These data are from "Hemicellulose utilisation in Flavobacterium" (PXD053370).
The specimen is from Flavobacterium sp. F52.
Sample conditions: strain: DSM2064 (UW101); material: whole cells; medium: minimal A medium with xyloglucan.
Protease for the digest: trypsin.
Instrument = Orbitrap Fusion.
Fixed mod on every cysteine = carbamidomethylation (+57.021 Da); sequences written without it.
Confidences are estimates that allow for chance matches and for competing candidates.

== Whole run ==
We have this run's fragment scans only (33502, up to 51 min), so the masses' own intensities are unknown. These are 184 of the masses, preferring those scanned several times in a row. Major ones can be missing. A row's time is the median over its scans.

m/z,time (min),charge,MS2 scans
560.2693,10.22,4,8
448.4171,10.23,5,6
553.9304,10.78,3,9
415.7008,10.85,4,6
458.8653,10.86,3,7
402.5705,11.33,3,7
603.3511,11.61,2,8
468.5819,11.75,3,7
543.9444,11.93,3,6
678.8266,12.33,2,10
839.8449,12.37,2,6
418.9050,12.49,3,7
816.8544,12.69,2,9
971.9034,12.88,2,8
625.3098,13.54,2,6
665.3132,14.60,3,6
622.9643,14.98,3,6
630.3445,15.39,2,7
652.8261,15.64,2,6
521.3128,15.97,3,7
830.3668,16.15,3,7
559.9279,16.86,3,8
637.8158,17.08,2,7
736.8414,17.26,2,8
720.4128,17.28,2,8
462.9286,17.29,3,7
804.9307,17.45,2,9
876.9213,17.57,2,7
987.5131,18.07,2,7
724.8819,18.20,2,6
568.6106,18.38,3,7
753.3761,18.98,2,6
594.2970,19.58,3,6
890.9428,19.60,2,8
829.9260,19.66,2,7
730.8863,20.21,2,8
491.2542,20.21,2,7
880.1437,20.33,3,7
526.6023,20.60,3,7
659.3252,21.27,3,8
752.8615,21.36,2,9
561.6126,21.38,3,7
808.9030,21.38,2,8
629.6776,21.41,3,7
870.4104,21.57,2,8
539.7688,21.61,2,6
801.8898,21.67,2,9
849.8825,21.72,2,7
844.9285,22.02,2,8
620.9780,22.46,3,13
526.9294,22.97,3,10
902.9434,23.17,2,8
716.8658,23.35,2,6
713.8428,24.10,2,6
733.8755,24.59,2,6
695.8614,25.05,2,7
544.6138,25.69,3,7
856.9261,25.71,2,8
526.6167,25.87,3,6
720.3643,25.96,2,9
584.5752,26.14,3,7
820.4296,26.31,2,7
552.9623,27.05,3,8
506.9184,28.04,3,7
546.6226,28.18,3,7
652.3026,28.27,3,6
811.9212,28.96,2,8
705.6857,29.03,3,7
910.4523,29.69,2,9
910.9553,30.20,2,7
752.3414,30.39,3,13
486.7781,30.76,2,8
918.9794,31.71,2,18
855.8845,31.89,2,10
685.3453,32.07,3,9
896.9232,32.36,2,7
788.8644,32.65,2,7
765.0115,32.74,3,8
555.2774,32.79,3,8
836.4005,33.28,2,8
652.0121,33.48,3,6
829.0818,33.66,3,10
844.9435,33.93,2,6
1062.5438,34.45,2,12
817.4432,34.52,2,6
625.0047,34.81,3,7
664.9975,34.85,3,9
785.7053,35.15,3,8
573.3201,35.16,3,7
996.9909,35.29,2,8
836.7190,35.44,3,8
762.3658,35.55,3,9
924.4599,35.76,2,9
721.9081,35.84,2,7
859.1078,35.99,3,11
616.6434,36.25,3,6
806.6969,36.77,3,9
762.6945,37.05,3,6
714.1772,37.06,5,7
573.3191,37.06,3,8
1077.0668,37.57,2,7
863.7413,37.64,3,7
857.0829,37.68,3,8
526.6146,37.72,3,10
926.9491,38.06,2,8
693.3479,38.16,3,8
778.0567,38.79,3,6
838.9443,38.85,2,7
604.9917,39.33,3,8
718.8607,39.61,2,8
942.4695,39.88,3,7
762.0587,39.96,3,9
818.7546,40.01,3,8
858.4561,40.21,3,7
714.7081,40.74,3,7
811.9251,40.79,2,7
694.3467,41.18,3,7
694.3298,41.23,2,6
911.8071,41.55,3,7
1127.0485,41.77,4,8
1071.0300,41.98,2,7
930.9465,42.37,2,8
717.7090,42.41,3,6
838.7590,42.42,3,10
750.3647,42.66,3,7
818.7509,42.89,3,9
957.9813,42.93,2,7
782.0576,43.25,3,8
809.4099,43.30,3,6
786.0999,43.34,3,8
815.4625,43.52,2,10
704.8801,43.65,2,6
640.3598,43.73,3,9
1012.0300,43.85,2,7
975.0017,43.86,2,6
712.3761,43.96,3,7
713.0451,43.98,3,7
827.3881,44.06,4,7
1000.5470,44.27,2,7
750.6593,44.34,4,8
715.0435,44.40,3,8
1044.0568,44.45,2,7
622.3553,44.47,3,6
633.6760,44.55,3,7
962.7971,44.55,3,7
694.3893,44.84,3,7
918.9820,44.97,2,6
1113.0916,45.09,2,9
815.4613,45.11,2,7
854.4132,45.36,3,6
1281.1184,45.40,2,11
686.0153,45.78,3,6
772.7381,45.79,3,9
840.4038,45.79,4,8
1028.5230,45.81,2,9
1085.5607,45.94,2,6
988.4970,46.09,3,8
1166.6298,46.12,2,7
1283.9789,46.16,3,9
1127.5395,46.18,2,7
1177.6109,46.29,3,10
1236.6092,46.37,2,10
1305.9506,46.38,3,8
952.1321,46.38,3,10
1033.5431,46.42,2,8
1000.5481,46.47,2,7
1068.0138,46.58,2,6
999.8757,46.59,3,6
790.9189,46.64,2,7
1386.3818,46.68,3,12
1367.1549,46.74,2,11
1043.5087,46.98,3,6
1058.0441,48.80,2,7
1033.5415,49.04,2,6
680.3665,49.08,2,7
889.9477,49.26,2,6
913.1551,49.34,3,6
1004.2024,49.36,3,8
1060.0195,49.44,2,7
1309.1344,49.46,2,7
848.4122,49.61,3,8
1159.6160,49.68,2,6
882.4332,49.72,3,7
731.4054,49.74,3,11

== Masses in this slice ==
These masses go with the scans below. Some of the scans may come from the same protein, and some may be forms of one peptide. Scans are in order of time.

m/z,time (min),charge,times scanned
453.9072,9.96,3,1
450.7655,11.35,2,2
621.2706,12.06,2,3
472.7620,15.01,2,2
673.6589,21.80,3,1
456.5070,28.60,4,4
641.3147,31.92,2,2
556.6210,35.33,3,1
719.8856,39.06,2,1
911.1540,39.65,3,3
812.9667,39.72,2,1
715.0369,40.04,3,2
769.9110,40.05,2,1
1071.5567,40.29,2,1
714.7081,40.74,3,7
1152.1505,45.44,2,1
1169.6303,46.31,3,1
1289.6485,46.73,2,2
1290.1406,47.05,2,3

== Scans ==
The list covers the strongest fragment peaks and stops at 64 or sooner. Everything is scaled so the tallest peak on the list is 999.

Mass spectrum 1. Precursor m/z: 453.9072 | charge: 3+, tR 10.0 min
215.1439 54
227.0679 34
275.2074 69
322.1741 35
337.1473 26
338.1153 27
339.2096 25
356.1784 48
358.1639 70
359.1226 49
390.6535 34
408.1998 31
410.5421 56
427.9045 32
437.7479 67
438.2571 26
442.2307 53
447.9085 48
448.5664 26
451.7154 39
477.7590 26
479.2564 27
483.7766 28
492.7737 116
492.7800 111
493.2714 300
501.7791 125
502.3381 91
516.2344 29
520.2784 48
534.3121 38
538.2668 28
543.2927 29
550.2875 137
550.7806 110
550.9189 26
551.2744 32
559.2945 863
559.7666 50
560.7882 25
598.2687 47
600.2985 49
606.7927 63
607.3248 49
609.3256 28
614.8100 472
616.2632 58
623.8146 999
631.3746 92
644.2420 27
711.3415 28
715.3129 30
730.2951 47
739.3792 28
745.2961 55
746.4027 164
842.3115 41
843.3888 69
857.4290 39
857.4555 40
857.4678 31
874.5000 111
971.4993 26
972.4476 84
Fragment ions: 623.8146 (y10++), 559.2945 (y9++), 614.8100 (y10-H2O++), 493.2714 (y8-NH3++), 746.4027 (y6+), 550.2875 (y9-H2O++), 501.7791 (y8++), 492.7800 (y8-H2O++), 874.5000 (y7+), 550.7806 (y9-NH3++), 631.3746 (y5+), 502.3381 (y4+), 358.1639 (b3+), 275.2074 (y2+), 437.7479 (y7++), 447.9085 (prec-H2O+++), 857.4678 (y7-NH3+), 711.3415 (b6-H2O+)
Hits:
1) LEDQKDENIKK (confidence 99%)

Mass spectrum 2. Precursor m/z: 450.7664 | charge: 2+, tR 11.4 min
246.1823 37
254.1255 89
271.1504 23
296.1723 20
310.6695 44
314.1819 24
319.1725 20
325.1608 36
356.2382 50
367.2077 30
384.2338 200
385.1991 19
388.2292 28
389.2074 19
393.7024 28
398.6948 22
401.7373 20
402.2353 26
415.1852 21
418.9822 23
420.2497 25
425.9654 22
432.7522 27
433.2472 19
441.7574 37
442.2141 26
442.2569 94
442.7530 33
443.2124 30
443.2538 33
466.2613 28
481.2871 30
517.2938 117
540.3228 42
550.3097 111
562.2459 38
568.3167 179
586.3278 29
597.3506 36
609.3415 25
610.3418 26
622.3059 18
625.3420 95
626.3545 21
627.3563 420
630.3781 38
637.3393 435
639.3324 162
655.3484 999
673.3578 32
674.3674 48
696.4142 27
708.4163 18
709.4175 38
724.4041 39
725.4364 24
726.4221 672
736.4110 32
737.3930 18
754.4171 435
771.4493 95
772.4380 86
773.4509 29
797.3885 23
Fragment ions: 655.3484 (b6+), 726.4221 (a7+), 754.4171 (b7+), 637.3393 (b6-H2O+), 627.3563 (a6+), 384.2338 (b3+), 568.3167 (b5+), 517.2938 (y5+), 550.3097 (b5-H2O+), 442.2569 (prec-NH3++), 254.1255 (b2-NH3+), 356.2382 (a3+), 540.3228 (a5+), 630.3781 (y6+), 441.7574 (prec-H2O++), 246.1823 (y2+), 736.4110 (b7-H2O+), 367.2077 (b3-NH3+), 481.2871 (b4+), 402.2353 (y4-H2O+), 271.1504 (b2+), 319.1725 (b6-H2O++), 737.3930 (b7-NH3+)
Hits:
1) NRLPSSVK (confidence 99%)

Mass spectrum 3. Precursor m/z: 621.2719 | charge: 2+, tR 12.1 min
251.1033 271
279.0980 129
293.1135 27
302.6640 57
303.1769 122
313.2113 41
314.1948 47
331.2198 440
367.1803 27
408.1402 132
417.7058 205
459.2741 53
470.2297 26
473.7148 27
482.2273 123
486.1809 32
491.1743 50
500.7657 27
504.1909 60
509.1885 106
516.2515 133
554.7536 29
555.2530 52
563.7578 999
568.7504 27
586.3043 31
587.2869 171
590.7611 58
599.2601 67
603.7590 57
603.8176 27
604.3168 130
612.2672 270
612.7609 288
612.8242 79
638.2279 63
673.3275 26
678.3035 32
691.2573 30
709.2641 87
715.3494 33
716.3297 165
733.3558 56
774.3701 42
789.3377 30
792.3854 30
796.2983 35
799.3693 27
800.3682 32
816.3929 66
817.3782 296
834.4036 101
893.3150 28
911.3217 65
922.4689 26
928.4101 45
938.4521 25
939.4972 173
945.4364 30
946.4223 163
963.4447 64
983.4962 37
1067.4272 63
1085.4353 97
Fragment ions: 563.7578 (y9++), 331.2198 (y2+), 817.3782 (y7-NH3+), 612.7609 (prec-NH3++), 251.1033 (a2+), 612.2672 (prec-H2O++), 417.7058 (y7++), 587.2869 (y5-NH3+), 716.3297 (y6-NH3+), 946.4223 (y8-NH3+), 516.2515 (y4-NH3+), 408.1402 (b3+), 604.3168 (y5+), 279.0980 (b2+), 482.2273 (y8++), 509.1885 (b4+), 834.4036 (y7+), 709.2641 (b6+), 816.3929 (y7-H2O+), 911.3217 (b8+), 963.4447 (y8+), 638.2279 (b5+), 1067.4272 (b9+), 302.6640 (y5++), 733.3558 (y6+), 555.2530 (y9-NH3++), 491.1743 (b4-H2O+), 314.1948 (y2-NH3+), 313.2113 (y2-H2O+), 796.2983 (b7+), 715.3494 (y6-H2O+), 586.3043 (y5-H2O+), 691.2573 (b6-H2O+), 945.4364 (y8-H2O+), 554.7536 (y9-H2O++), 893.3150 (b8-H2O+), 293.1135 (int. YE), 367.1803 (y6++), 473.7148 (y8-NH3++)
Hits:
1) DYETEASDRR (confidence 99%)

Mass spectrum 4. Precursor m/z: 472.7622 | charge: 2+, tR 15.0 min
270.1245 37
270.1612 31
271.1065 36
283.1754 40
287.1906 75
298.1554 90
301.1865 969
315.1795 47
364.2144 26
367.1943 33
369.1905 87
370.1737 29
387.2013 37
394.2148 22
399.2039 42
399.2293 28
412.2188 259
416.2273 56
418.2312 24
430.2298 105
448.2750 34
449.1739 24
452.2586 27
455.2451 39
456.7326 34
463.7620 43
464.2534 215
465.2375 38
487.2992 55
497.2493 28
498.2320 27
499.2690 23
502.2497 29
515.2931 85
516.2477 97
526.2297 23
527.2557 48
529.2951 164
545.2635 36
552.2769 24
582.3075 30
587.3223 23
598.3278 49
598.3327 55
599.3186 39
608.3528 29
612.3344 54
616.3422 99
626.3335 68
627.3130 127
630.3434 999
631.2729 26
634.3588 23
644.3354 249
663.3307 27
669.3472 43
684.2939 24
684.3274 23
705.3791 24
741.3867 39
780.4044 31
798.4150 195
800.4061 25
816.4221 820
Fragment ions: 630.3434 (y6+), 301.1865 (y3+), 816.4221 (y7+), 412.2188 (y4-H2O+), 644.3354 (b5+), 464.2534 (prec-NH3++), 798.4150 (b7+), 529.2951 (y5+), 627.3130 (b5-NH3+), 430.2298 (y4+), 616.3422 (a5+), 298.1554 (b2-NH3+), 369.1905 (int. WTV-H2O), 515.2931 (b4+), 287.1906 (a2+), 626.3335 (b5-H2O+), 416.2273 (b3+), 487.2992 (a4+), 612.3344 (y6-H2O+), 315.1795 (b2+), 463.7620 (prec-H2O++), 399.2039 (b3-NH3+), 283.1754 (y3-H2O+), 741.3867 (b6+), 387.2013 (int. WTV), 780.4044 (b7-H2O+)
Hits:
1) KWTVEPGK (confidence 99%)

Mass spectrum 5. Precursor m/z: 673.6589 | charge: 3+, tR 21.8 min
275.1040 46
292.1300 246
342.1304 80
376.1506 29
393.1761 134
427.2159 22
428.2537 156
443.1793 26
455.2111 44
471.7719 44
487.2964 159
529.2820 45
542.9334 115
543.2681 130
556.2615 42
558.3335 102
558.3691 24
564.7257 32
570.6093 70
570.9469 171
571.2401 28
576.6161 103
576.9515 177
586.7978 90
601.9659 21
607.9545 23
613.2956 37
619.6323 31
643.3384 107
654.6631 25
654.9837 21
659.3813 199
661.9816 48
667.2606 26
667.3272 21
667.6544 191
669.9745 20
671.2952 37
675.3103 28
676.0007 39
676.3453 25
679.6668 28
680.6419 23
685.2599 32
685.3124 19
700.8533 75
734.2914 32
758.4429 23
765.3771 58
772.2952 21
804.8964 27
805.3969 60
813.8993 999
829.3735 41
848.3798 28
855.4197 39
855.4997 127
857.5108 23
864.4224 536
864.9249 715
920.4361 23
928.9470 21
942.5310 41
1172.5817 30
Fragment ions: 813.8993 (y15++), 864.9249 (y16++ isotope), 864.4224 (y16++), 292.1300 (b2+), 659.3813 (y6+), 667.6544 (prec-H2O+++), 576.9515 (y16+++ isotope), 487.2964 (y4+), 428.2537 (y8++), 393.1761 (b3+), 543.2681 (y15+++ isotope), 855.4997 (y8+), 542.9334 (y15+++), 643.3384 (y12++), 576.6161 (y16+++), 558.3335 (y5+), 586.7978 (y11++), 342.1304 (int. PED), 700.8533 (y13++), 805.3969 (y15-NH3++), 765.3771 (y14++), 275.1040 (b2-NH3+), 529.2820 (y10++), 471.7719 (y9++), 455.2111 (int. PEDI), 942.5310 (y9+), 829.3735 (b7-H2O+), 855.4197 (y16-H2O++), 734.2914 (b6+), 685.2599 (int. PEDIN(deam)D), 1172.5817 (y11+), 376.1506 (b3-NH3+), 804.8964 (y15-H2O++), 758.4429 (y7+)
Hits:
1) YQTPEDIN(deam)DSPVTAPSKR (confidence 99%)

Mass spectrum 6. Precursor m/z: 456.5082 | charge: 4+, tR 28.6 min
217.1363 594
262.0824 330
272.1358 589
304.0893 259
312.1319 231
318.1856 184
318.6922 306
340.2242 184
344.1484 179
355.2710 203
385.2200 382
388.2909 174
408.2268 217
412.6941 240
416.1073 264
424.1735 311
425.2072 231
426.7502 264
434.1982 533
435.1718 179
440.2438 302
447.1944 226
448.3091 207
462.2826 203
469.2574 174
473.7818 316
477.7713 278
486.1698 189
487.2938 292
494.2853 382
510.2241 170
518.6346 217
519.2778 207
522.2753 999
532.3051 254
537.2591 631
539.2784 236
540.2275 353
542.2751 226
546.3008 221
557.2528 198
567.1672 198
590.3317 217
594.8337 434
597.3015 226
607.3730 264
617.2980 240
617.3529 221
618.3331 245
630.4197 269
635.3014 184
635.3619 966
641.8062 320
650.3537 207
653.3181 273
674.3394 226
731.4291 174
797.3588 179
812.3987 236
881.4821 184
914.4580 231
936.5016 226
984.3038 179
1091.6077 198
Fragment ions: 522.2753 (b4+), 635.3619 (b5+), 272.1358 (b2+), 594.8337 (y10++), 385.2200 (b3+), 494.2853 (a4+), 440.2438 (b7++), 653.3181 (b11-NH3++), 630.4197 (y5+), 618.3331 (b5-NH3+), 597.3015 (b10++), 936.5016 (b8+), 546.3008 (y9++), 617.3529 (b5-H2O+), 355.2710 (int. LIK), 1091.6077 (y9+), 318.1856 (b5++), 388.2909 (y3+)
Hits:
1) RDLHLPFGQEELIKK (confidence 99%)

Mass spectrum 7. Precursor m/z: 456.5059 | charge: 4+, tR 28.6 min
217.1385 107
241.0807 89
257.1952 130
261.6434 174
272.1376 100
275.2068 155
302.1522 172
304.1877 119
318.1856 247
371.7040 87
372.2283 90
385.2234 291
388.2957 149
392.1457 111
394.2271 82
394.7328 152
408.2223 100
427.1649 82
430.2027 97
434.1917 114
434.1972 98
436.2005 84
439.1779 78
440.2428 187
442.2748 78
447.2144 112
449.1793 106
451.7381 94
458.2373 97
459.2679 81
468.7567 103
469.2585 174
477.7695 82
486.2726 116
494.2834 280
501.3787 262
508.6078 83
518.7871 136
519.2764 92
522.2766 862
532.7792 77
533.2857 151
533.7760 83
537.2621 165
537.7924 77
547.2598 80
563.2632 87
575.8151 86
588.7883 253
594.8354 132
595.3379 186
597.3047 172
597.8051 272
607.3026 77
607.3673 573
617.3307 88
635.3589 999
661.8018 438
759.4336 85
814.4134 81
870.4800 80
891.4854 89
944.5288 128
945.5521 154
The same precursor as scan 6 and at about the same time. Shared peaks include scan 6's b3+, b4+, b5+, b5++, b7++, b10++, y3+ and y10++.
Fragment ions: 635.3589 (b5+), 522.2766 (b4+), 607.3673 (a5+), 385.2234 (b3+), 494.2834 (a4+), 501.3787 (y4+), 588.7883 (b10-NH3++), 318.1856 (b5++), 440.2428 (b7++), 595.3379 (y10++ isotope), 261.6434 (b4++), 302.1522 (int. PFG), 597.3047 (b10++), 275.2068 (y2+), 388.2957 (y3+), 594.8354 (y10++), 257.1952 (y2-H2O+), 944.5288 (y8+), 468.7567 (b8++), 272.1376 (b2+), 870.4800 (y7-NH3+), 532.7792 (b9++), 537.7924 (y9-NH3++)
Hits:
1) RDLHLPFGQEELIKK (confidence 90%)

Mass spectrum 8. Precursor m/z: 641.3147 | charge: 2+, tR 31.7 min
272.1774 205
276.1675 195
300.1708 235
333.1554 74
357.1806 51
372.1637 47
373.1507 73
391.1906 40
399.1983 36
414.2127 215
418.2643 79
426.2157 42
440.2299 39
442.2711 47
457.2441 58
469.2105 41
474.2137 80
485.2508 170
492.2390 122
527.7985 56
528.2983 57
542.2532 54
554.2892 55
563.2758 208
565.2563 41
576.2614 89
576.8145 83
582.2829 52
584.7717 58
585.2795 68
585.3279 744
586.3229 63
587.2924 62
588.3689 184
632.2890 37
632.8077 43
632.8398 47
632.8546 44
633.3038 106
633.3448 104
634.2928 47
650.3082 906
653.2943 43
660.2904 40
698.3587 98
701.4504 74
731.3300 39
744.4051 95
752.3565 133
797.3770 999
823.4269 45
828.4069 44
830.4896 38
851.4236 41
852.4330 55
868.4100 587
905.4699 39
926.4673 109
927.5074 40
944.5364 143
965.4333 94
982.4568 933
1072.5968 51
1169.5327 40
Fragment ions: 797.3770 (y7+), 982.4568 (y9+), 650.3082 (y6+), 868.4100 (y8+), 300.1708 (b2+), 414.2127 (b3+), 563.2758 (y5+), 272.1774 (a2+), 276.1675 (y2+), 485.2508 (b4+), 492.2390 (y4+), 965.4333 (y9-NH3+), 576.2614 (y10-NH3++), 333.1554 (int. NAF), 584.7717 (y10++), 372.1637 (int. WNA), 632.8077 (prec-NH3++), 391.1906 (y3+), 632.2890 (y6-H2O+), 399.1983 (y7++)
Hits:
1) LWNAFSATDTR (confidence 99%)
Probable second peptide in the scan: LPQNEIGLSALK, 2+, precursor 641.87. Ions: 418.2643 (y4+), 582.2829 (b5+), 588.3689 (y6+), 701.4504 (y7+), 944.5364 (y9+), 1072.5968 (y10+)

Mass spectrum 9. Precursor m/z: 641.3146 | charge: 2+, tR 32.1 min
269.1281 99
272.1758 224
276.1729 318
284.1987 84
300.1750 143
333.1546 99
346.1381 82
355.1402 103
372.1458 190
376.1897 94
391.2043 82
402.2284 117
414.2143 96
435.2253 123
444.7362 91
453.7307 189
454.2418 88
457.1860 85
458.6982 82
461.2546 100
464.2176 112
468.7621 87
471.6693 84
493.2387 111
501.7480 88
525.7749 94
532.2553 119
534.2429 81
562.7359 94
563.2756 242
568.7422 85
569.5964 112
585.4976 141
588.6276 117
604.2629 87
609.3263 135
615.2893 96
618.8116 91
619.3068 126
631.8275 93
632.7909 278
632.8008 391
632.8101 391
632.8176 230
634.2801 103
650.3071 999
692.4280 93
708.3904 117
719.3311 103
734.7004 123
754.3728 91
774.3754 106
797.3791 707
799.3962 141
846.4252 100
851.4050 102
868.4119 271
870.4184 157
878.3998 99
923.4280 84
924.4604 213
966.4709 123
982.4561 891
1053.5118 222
The same precursor as scan 8 and at about the same time. The peaks in common include scan 8's b2+, b3+, y5+, y6+, y7+, y8+ and y9+.
Fragment ions: 650.3071 (y6+), 982.4561 (y9+), 797.3791 (y7+), 632.8008 (prec-NH3++), 868.4119 (y8+), 563.2756 (y5+), 272.1758 (a2+), 300.1750 (b2+), 333.1546 (int. NAF), 414.2143 (b3+), 615.2893 (b5-NH3+)
Hits:
1) LWNAFSATDTR (confidence 99%)

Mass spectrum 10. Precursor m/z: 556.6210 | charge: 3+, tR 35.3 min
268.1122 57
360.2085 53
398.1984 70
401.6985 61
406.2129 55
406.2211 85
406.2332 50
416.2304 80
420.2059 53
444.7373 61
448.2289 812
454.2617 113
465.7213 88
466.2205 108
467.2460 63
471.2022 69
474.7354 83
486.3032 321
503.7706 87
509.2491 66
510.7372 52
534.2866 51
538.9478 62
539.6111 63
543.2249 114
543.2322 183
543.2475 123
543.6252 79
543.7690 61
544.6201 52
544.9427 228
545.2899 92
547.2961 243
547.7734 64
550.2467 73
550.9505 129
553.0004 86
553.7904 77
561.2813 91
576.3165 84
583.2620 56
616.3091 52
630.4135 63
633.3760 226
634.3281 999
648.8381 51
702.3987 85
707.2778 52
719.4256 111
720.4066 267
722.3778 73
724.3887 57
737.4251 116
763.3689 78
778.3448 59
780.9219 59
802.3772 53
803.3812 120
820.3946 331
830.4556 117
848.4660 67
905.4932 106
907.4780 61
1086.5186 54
Fragment ions: 634.3281 (y5+), 448.2289 (y3+), 820.3946 (y7+), 486.3032 (b4+), 720.4066 (b6+), 547.2961 (y4+), 633.3760 (b5+), 550.9505 (prec-NH3+++), 830.4556 (b7-H2O+), 466.2205 (y8-NH3++), 905.4932 (b8+), 561.2813 (b10++), 465.7213 (y8-H2O++), 702.3987 (b6-H2O+), 474.7354 (y8++), 763.3689 (y6+), 848.4660 (b7+), 509.2491 (b9-NH3++), 444.7373 (b8-NH3++), 401.6985 (y7-H2O++), 583.2620 (y10-NH3++), 802.3772 (y7-H2O+), 616.3091 (y5-H2O+)
Hits:
1) KPFLFSQGESVWSR (confidence 99%)

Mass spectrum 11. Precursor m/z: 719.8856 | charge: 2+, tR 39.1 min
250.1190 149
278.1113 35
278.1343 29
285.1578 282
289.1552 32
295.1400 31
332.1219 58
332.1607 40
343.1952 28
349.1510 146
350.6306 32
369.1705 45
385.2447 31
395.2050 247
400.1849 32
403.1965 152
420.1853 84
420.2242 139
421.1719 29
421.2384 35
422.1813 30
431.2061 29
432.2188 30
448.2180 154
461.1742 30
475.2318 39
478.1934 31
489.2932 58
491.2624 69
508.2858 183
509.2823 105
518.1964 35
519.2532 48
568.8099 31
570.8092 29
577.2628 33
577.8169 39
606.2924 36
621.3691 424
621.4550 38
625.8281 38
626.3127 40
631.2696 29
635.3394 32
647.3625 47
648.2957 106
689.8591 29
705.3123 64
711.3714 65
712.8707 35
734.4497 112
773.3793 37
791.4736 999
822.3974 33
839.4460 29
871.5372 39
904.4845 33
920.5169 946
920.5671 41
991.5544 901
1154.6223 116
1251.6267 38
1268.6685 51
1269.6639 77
Fragment ions: 791.4736 (y7+), 920.5169 (y8+), 991.5544 (y9+), 621.3691 (y5+), 285.1578 (b3+), 395.2050 (y3+), 508.2858 (y4+), 448.2180 (b4+), 250.1190 (int. NY-CO), 349.1510 (int. NYA), 420.2242 (a4+), 1154.6223 (y10+), 734.4497 (y6+), 648.2957 (b6+), 1269.6639 (y11+ isotope), 491.2624 (y4-NH3+), 711.3714 (prec-NH3++), 705.3123 (b7+), 1268.6685 (y11+), 519.2532 (b5+), 626.3127 (y11-NH3++), 577.8169 (y10++), 625.8281 (y11-H2O++), 1251.6267 (y11-NH3+), 278.1113 (int. NY), 568.8099 (y10-H2O++), 478.1934 (int. NYAE), 421.1719 (int. YAEG), 631.2696 (b6-NH3+)
Hits:
1) AVNYAEGLLIGYR (confidence 50%)
2) AVNYAEGILIGYR (confidence 50%)
The sequence fits with Ile and with Leu.

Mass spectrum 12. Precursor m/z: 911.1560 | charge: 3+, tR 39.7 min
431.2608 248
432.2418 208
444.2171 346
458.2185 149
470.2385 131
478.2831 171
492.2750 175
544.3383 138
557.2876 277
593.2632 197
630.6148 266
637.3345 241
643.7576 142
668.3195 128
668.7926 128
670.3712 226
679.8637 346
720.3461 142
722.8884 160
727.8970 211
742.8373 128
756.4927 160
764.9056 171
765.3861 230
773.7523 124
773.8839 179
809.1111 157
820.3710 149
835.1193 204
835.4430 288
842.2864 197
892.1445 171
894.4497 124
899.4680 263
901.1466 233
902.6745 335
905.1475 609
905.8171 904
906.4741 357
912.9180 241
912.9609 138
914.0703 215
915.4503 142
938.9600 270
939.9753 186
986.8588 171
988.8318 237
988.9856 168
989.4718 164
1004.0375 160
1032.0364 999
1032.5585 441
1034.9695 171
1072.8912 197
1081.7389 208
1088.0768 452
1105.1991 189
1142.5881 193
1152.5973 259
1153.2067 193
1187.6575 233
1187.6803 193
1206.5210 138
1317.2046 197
Fragment ions: no assignments
Hits: unidentified

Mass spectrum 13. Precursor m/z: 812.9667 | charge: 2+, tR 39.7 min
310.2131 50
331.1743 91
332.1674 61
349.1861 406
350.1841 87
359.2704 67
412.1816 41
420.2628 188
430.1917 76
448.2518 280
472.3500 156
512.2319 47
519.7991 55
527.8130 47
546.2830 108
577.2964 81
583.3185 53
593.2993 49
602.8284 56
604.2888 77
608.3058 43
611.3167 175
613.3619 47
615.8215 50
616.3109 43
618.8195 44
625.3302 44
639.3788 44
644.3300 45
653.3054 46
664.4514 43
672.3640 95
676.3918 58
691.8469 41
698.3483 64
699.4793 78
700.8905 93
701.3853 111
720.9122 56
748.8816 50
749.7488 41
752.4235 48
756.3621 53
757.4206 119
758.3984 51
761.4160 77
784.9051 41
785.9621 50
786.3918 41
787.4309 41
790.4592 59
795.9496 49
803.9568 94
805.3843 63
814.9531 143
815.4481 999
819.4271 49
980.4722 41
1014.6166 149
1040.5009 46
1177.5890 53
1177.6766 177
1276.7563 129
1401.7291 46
Fragment ions: 349.1861 (b3+), 448.2518 (b4+), 420.2628 (a4+), 1177.6766 (y10+), 611.3167 (b5+), 472.3500 (y4+), 1014.6166 (y9+), 1276.7563 (y11+), 803.9568 (prec-H2O++), 331.1743 (b3-H2O+), 577.2964 (b10++), 699.4793 (y6+), 430.1917 (int. SDLN), 698.3483 (b6+), 583.3185 (a5+), 593.2993 (b5-H2O+), 1040.5009 (b9+), 625.3302 (b11-NH3++)
Hits:
1) GKYVYSDLNLLLVK (confidence 99%)

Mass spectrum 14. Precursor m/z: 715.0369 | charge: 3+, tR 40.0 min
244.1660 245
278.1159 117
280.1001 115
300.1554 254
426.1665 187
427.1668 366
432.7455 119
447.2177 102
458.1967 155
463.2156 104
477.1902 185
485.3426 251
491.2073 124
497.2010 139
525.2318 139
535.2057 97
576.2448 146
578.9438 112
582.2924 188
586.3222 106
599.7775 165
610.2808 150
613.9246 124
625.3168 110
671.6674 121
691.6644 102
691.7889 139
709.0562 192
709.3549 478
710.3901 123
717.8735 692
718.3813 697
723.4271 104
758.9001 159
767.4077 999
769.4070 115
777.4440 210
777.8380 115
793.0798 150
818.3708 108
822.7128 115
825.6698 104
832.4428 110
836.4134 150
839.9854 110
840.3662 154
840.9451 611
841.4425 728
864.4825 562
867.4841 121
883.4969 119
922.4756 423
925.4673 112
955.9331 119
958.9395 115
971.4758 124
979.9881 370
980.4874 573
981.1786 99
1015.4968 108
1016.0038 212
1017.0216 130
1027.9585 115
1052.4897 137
Fragment ions: 767.4077 (y13++), 841.4425 (y14++ isotope), 718.3813 (y12++ isotope), 717.8735 (y12++), 840.9451 (y14++), 980.4874 (y16++ isotope), 864.4825 (y7+), 709.3549 (b6+), 922.4756 (y15++), 979.9881 (y16++), 300.1554 (b3+), 485.3426 (y4+), 244.1660 (y2+), 1016.0038 (y17++ isotope), 777.4440 (y6+), 582.2924 (a5+), 426.1665 (int. DYF), 758.9001 (y13-NH3++), 610.2808 (b5+), 497.2010 (int. ADYF), 525.2318 (int. DYFV), 1052.4897 (b9+), 971.4758 (y16-NH3++), 432.7455 (y7++), 832.4428 (y14-NH3++), 1015.4968 (y17++), 463.2156 (b4+)
Hits:
1) LADYFVN(deam)DLNISYEIKPK (confidence 65%)
2) LADYFVNDLN(deam)ISYEIKPK (confidence 25%)
Same sequence; the site is what is uncertain.

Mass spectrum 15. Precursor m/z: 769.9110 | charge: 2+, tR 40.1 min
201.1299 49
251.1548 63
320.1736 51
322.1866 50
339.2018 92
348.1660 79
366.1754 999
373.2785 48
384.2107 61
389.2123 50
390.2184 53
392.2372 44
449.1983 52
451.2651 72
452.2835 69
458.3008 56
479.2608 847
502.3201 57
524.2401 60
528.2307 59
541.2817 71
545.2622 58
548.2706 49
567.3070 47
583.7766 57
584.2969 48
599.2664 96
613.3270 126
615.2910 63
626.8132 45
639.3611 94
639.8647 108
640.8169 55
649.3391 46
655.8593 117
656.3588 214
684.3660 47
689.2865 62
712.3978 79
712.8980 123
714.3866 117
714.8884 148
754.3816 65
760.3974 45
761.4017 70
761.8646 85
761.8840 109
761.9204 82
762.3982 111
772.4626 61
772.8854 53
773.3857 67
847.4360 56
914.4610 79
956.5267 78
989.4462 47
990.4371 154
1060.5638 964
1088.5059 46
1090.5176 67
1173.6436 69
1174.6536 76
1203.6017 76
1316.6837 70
Fragment ions: 366.1754 (b3+), 1060.5638 (y9+), 479.2608 (b4+), 712.8980 (y12++ isotope), 655.8593 (y11++), 762.3982 (b7-H2O+), 348.1660 (b3-H2O+), 712.3978 (y12++), 1174.6536 (y10+ isotope), 451.2651 (a4+), 761.4017 (prec-NH3++), 1173.6436 (y10+), 502.3201 (y4+), 583.7766 (b10++), 373.2785 (y3+)
Hits:
1) DLHLPFGQEELIK (confidence 99%)

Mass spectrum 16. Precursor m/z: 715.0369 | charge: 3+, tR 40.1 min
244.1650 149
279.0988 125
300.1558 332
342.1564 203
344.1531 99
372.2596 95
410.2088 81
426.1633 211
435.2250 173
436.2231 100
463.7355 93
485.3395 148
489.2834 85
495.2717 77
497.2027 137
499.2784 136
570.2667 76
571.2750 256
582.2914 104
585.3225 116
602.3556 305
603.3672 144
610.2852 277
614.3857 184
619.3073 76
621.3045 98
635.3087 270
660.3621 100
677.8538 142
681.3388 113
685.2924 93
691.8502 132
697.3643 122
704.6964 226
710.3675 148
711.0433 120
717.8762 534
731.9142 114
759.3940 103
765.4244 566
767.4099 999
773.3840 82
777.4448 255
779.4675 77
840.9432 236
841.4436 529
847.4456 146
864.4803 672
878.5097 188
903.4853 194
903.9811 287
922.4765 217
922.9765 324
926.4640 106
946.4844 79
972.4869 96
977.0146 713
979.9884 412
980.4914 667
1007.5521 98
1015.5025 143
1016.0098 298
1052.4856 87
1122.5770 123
Fragment ions: 767.4099 (y13++), 864.4803 (y7+), 980.4914 (y16++ isotope), 717.8762 (y12++), 979.9884 (y16++), 300.1558 (b3+), 922.9765 (y15++ isotope), 1016.0098 (y17++ isotope), 610.2852 (b5+), 777.4448 (y6+), 840.9432 (y14++), 922.4765 (y15++), 426.1633 (int. DYF), 614.3857 (y5+), 244.1650 (y2+), 485.3395 (y4+), 847.4456 (y7-NH3+), 1015.5025 (y17++), 497.2027 (int. ADYF), 582.2914 (a5+), 660.3621 (y11++), 372.2596 (y3+), 1052.4856 (b9+), 489.2834 (y8++), 410.2088 (int. YFV)
Hits:
1) LADYFVN(deam)DLNISYEIKPK (confidence 95%)

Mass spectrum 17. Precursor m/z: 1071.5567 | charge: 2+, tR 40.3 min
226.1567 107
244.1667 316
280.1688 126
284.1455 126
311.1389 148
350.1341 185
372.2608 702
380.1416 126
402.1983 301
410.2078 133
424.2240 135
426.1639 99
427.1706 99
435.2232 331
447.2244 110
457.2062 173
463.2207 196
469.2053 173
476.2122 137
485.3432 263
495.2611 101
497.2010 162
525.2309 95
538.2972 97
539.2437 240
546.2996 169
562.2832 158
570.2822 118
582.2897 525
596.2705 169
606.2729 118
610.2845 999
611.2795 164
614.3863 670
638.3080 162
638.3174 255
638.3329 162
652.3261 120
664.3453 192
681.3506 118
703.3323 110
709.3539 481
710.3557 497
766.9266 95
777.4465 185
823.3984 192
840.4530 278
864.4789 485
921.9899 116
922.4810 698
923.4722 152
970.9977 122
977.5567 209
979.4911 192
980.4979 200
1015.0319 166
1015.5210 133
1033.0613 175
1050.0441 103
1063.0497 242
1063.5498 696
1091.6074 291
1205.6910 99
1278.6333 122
Relative to scan 16, this peptide measures about 0.99 Da lighter. Recurring here: that scan's b5+, y2+, y3+, y4+, y5+, y6+ and y7+. Shifted by that mass, divided by the ion's charge: that scan's y13++ to 766.9266, y14++ to 840.4530, y15++ to 921.9899, y16++ to 979.4911.
Fragment ions: 610.2845 (b5+), 372.2608 (y3+), 614.3863 (y5+), 582.2897 (a5+), 864.4789 (y7+), 709.3539 (b6+), 435.2232 (a4+), 244.1667 (y2+), 1091.6074 (y9+), 840.4530 (y14++), 485.3432 (y4+), 1063.0497 (prec-NH3++), 977.5567 (y8+), 463.2207 (b4+), 823.3984 (b7+), 979.4911 (y16++), 350.1341 (int. ADY), 777.4465 (y6+), 457.2062 (int. NDLN), 546.2996 (y9++), 1015.0319 (y17++), 497.2010 (int. ADYF), 311.1389 (int. YF), 476.2122 (int. FVND), 410.2078 (int. YFV), 380.1416 (int. SYE), 970.9977 (y16-NH3++), 1278.6333 (b11+), 921.9899 (y15++), 226.1567 (y2-H2O+), 426.1639 (int. DYF), 525.2309 (int. DYFV), 766.9266 (y13++)
Hits:
1) LADYFVNDLNISYEIKPK (confidence 99%)

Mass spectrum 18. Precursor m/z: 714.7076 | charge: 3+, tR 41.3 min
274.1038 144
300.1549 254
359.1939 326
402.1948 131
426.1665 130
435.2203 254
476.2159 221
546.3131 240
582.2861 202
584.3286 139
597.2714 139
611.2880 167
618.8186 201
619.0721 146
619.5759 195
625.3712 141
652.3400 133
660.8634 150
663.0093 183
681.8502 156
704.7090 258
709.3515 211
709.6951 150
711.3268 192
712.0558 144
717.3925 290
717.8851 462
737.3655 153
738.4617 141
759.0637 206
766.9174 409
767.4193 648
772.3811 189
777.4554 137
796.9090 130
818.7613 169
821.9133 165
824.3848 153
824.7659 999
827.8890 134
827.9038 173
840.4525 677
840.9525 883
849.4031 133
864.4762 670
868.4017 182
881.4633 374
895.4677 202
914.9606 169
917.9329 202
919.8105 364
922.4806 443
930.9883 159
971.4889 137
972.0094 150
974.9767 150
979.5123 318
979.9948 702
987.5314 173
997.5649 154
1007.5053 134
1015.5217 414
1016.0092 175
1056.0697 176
Same neutral mass as scan 17, at another charge. Shared peaks include that scan's b6+, y6+, y7+, y9++, y13++, y14++ and y16++.
Fragment ions: 840.9525 (y14++ isotope), 840.4525 (y14++), 864.4762 (y7+), 767.4193 (y13++ isotope), 766.9174 (y13++), 979.5123 (y16++), 717.3925 (y12++), 300.1549 (b3+), 546.3131 (y9++), 709.3515 (b6+), 777.4554 (y6+)
Hits:
1) LADYFVNDLNISYEIKPK (confidence 90%)

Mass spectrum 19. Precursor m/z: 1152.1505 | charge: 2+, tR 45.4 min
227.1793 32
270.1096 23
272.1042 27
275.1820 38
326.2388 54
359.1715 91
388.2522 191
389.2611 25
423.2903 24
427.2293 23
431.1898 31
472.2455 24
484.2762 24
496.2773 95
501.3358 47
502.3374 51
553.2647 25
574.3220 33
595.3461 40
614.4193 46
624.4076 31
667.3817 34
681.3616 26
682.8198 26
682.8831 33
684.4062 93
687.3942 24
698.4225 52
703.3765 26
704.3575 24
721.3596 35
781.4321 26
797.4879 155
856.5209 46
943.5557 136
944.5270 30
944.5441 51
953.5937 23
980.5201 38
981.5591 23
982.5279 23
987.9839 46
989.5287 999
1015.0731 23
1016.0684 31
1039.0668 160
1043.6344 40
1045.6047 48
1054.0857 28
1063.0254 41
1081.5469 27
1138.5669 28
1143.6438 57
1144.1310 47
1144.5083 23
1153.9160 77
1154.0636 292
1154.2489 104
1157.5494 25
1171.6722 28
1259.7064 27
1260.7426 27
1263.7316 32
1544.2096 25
Fragment ions: 989.5287 (y17++), 388.2522 (y3+), 1039.0668 (y18++), 797.4879 (b7+), 943.5557 (y8+), 684.4062 (b6+), 359.1715 (int. PFN), 1143.6438 (prec-NH3++), 326.2388 (b3+), 1045.6047 (b9+), 501.3358 (y4+), 856.5209 (y7+), 614.4193 (y5+), 980.5201 (y17-H2O++), 667.3817 (b6-NH3+), 227.1793 (b2+), 1171.6722 (y10+), 703.3765 (y12++), 423.2903 (b4+)
Hits:
1) ILVPFNITFSEVSNQIILQK (confidence 99%)

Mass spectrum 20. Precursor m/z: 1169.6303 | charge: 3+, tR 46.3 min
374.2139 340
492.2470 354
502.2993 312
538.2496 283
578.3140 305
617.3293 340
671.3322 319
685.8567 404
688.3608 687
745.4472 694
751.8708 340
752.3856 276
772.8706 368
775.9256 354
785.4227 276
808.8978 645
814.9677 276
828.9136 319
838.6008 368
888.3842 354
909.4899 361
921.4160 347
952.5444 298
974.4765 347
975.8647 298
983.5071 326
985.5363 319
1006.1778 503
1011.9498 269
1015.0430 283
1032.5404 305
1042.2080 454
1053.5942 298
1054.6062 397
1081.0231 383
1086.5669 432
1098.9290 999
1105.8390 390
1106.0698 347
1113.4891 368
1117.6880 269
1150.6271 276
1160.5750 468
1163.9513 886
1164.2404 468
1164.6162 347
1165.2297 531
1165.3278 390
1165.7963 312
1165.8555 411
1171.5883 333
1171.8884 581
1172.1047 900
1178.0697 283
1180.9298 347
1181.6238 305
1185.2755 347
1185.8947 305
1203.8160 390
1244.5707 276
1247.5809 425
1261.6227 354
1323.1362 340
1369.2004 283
Fragment ions: 1163.9513 (prec-NH3+++), 688.3608 (y6+), 808.8978 (y14++), 751.8708 (y13++), 671.3322 (y6-NH3+), 952.5444 (b9+), 1053.5942 (b10+)
Hits:
1) TLPSNVLINTIPLISSLNNPTM(ox)QEIVNELNAK (confidence 60%)

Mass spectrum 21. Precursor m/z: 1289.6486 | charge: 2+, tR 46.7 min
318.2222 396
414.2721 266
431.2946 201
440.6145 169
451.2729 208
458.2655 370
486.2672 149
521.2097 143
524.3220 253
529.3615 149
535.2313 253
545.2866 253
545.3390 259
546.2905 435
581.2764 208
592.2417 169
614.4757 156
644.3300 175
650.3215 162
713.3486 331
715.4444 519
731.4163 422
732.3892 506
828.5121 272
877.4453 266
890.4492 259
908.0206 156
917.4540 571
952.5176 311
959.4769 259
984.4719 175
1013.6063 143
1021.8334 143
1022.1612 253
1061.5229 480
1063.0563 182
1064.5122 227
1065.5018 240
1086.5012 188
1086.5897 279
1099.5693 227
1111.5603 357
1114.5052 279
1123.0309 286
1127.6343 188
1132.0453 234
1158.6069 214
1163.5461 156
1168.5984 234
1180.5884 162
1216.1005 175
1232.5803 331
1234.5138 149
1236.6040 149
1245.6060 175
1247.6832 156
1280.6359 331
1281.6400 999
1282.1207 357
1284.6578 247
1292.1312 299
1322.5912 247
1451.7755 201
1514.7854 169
Fragment ions: 917.4540 (b8+), 715.4444 (y7+), 458.2655 (b5+), 713.3486 (b7-H2O+), 1280.6359 (prec-H2O++), 828.5121 (y8+), 959.4769 (y19-NH3++), 1322.5912 (b12+), 1064.5122 (b9+), 1158.6069 (y22-NH3++), 1127.6343 (y12+), 644.3300 (b6+), 1514.7854 (y16+), 486.2672 (int. LVWS), 529.3615 (y5+), 1013.6063 (y10+)
Hits:
1) SSALVWSWFNGSEGGNALADVILGK (confidence 90%)

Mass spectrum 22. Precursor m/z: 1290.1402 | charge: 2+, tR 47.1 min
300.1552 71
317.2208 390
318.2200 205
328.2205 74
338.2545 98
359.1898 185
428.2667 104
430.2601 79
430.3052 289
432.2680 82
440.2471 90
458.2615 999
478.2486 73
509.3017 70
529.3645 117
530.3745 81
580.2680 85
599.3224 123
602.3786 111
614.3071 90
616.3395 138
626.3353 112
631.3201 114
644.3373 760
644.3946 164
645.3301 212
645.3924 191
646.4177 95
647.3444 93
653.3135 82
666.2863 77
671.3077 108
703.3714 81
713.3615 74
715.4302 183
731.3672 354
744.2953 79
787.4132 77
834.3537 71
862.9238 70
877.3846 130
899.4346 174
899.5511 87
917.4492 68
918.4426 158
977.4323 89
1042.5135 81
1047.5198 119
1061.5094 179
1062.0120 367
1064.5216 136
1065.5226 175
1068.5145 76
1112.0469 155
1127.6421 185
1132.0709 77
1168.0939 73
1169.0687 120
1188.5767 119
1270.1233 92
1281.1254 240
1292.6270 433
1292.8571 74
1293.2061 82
Relative to scan 21, this peptide measures about 0.98 Da heavier. The peaks in common include scan 21's b5+, b6+, b8+, b9+, y5+, y7+ and y12+.
Fragment ions: 458.2615 (b5+), 644.3373 (b6+), 317.2208 (y3+), 1062.0120 (y20++ isotope), 731.3672 (b7+), 430.3052 (y4+), 1281.1254 (prec-H2O++), 359.1898 (b4+), 1127.6421 (y12+), 715.4302 (y7+), 1061.5094 (y20++), 1065.5226 (b9+ isotope), 899.4346 (b8-H2O+), 644.3946 (y6+), 616.3395 (a6+), 1064.5216 (b9+), 529.3645 (y5+), 626.3353 (b6-H2O+), 440.2471 (b5-H2O+), 899.5511 (y9+), 703.3714 (a7+), 713.3615 (b7-H2O+), 300.1552 (int. LAD), 917.4492 (b8+)
Hits:
1) SSALVWSWFN(deam)GSEGGNALADVILGK (confidence 90%)

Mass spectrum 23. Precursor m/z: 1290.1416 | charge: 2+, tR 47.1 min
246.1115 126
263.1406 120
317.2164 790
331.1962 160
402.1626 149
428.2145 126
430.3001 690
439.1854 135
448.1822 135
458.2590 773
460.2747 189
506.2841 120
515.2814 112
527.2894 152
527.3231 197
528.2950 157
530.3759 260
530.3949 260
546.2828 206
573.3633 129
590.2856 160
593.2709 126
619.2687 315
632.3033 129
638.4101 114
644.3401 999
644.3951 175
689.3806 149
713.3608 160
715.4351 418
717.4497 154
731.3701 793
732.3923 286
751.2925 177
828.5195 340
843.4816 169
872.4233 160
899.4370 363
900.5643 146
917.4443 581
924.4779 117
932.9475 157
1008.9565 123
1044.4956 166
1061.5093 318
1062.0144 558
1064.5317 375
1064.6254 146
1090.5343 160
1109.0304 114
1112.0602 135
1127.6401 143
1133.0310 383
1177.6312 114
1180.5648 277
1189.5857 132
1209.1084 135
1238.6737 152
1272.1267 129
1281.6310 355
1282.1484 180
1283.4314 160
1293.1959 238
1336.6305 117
Same precursor as scan 22 and at about the same time. Recurring here: that scan's b8+, b9+, y3+, y4+, y6+, y7+, y12+ and y20++.
Fragment ions: 644.3401 (b6+), 731.3701 (b7+), 317.2164 (y3+), 458.2590 (b5+), 430.3001 (y4+), 917.4443 (b8+), 1062.0144 (y20++ isotope), 715.4351 (y7+), 1064.5317 (b9+), 899.4370 (b8-H2O+), 1281.6310 (prec-NH3++), 828.5195 (y8+), 1061.5093 (y20++), 644.3951 (y6+), 713.3608 (b7-H2O+), 1238.6737 (y13-H2O+), 1127.6401 (y12+), 246.1115 (b3+)
Hits:
1) SSALVWSWFN(deam)GSEGGNALADVILGK (confidence 90%)

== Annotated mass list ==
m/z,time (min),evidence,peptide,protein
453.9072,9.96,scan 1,LEDQKDENIKK,-
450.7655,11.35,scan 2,NRLPSSVK,Beta-glucosidase (A0ABY0LD08)
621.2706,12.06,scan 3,DYETEASDRR,Beta-glucosidase (A0ABY0LD08)
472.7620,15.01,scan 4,KWTVEPGK,Beta-glucosidase (A0ABY0LD08)
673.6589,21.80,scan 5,YQTPEDIN(deam)DSPVTAPSKR,-
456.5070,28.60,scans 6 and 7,RDLHLPFGQEELIKK,Beta-glucosidase (A0ABY0LD08)
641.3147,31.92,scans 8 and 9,LWNAFSATDTR,-
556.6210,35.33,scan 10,KPFLFSQGESVWSR,-
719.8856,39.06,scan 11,AVNYAEGLLIGYR (I or L uncertain),Beta-glucosidase (A0ABY0LD08)
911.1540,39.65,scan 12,unknown,-
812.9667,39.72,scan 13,GKYVYSDLNLLLVK,-
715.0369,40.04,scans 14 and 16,LADYFVN(deam)DLNISYEIKPK,-
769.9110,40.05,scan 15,DLHLPFGQEELIK,Beta-glucosidase (A0ABY0LD08)
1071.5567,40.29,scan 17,LADYFVNDLNISYEIKPK,-
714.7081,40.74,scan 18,LADYFVNDLNISYEIKPK,-
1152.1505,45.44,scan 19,ILVPFNITFSEVSNQIILQK,-
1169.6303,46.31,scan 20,TLPSNVLINTIPLISSLNNPTM(ox)QEIVNELNAK (uncertain),-
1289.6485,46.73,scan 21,SSALVWSWFNGSEGGNALADVILGK,Beta-glucosidase (A0ABY0LD08)
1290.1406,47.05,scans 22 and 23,SSALVWSWFN(deam)GSEGGNALADVILGK,Beta-glucosidase (A0ABY0LD08)

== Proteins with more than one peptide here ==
- Scans 2, 3, 4, 6, 7, 11, 15, 21, 22 and 23: 7 peptides of Beta-glucosidase (SAMN02927916_1100, A0ABY0LD08, Flavobacterium anhuiense). These scans cover residues 418-425, 485-508, 535-559, 590-602 and 712-719 of its 740 residues.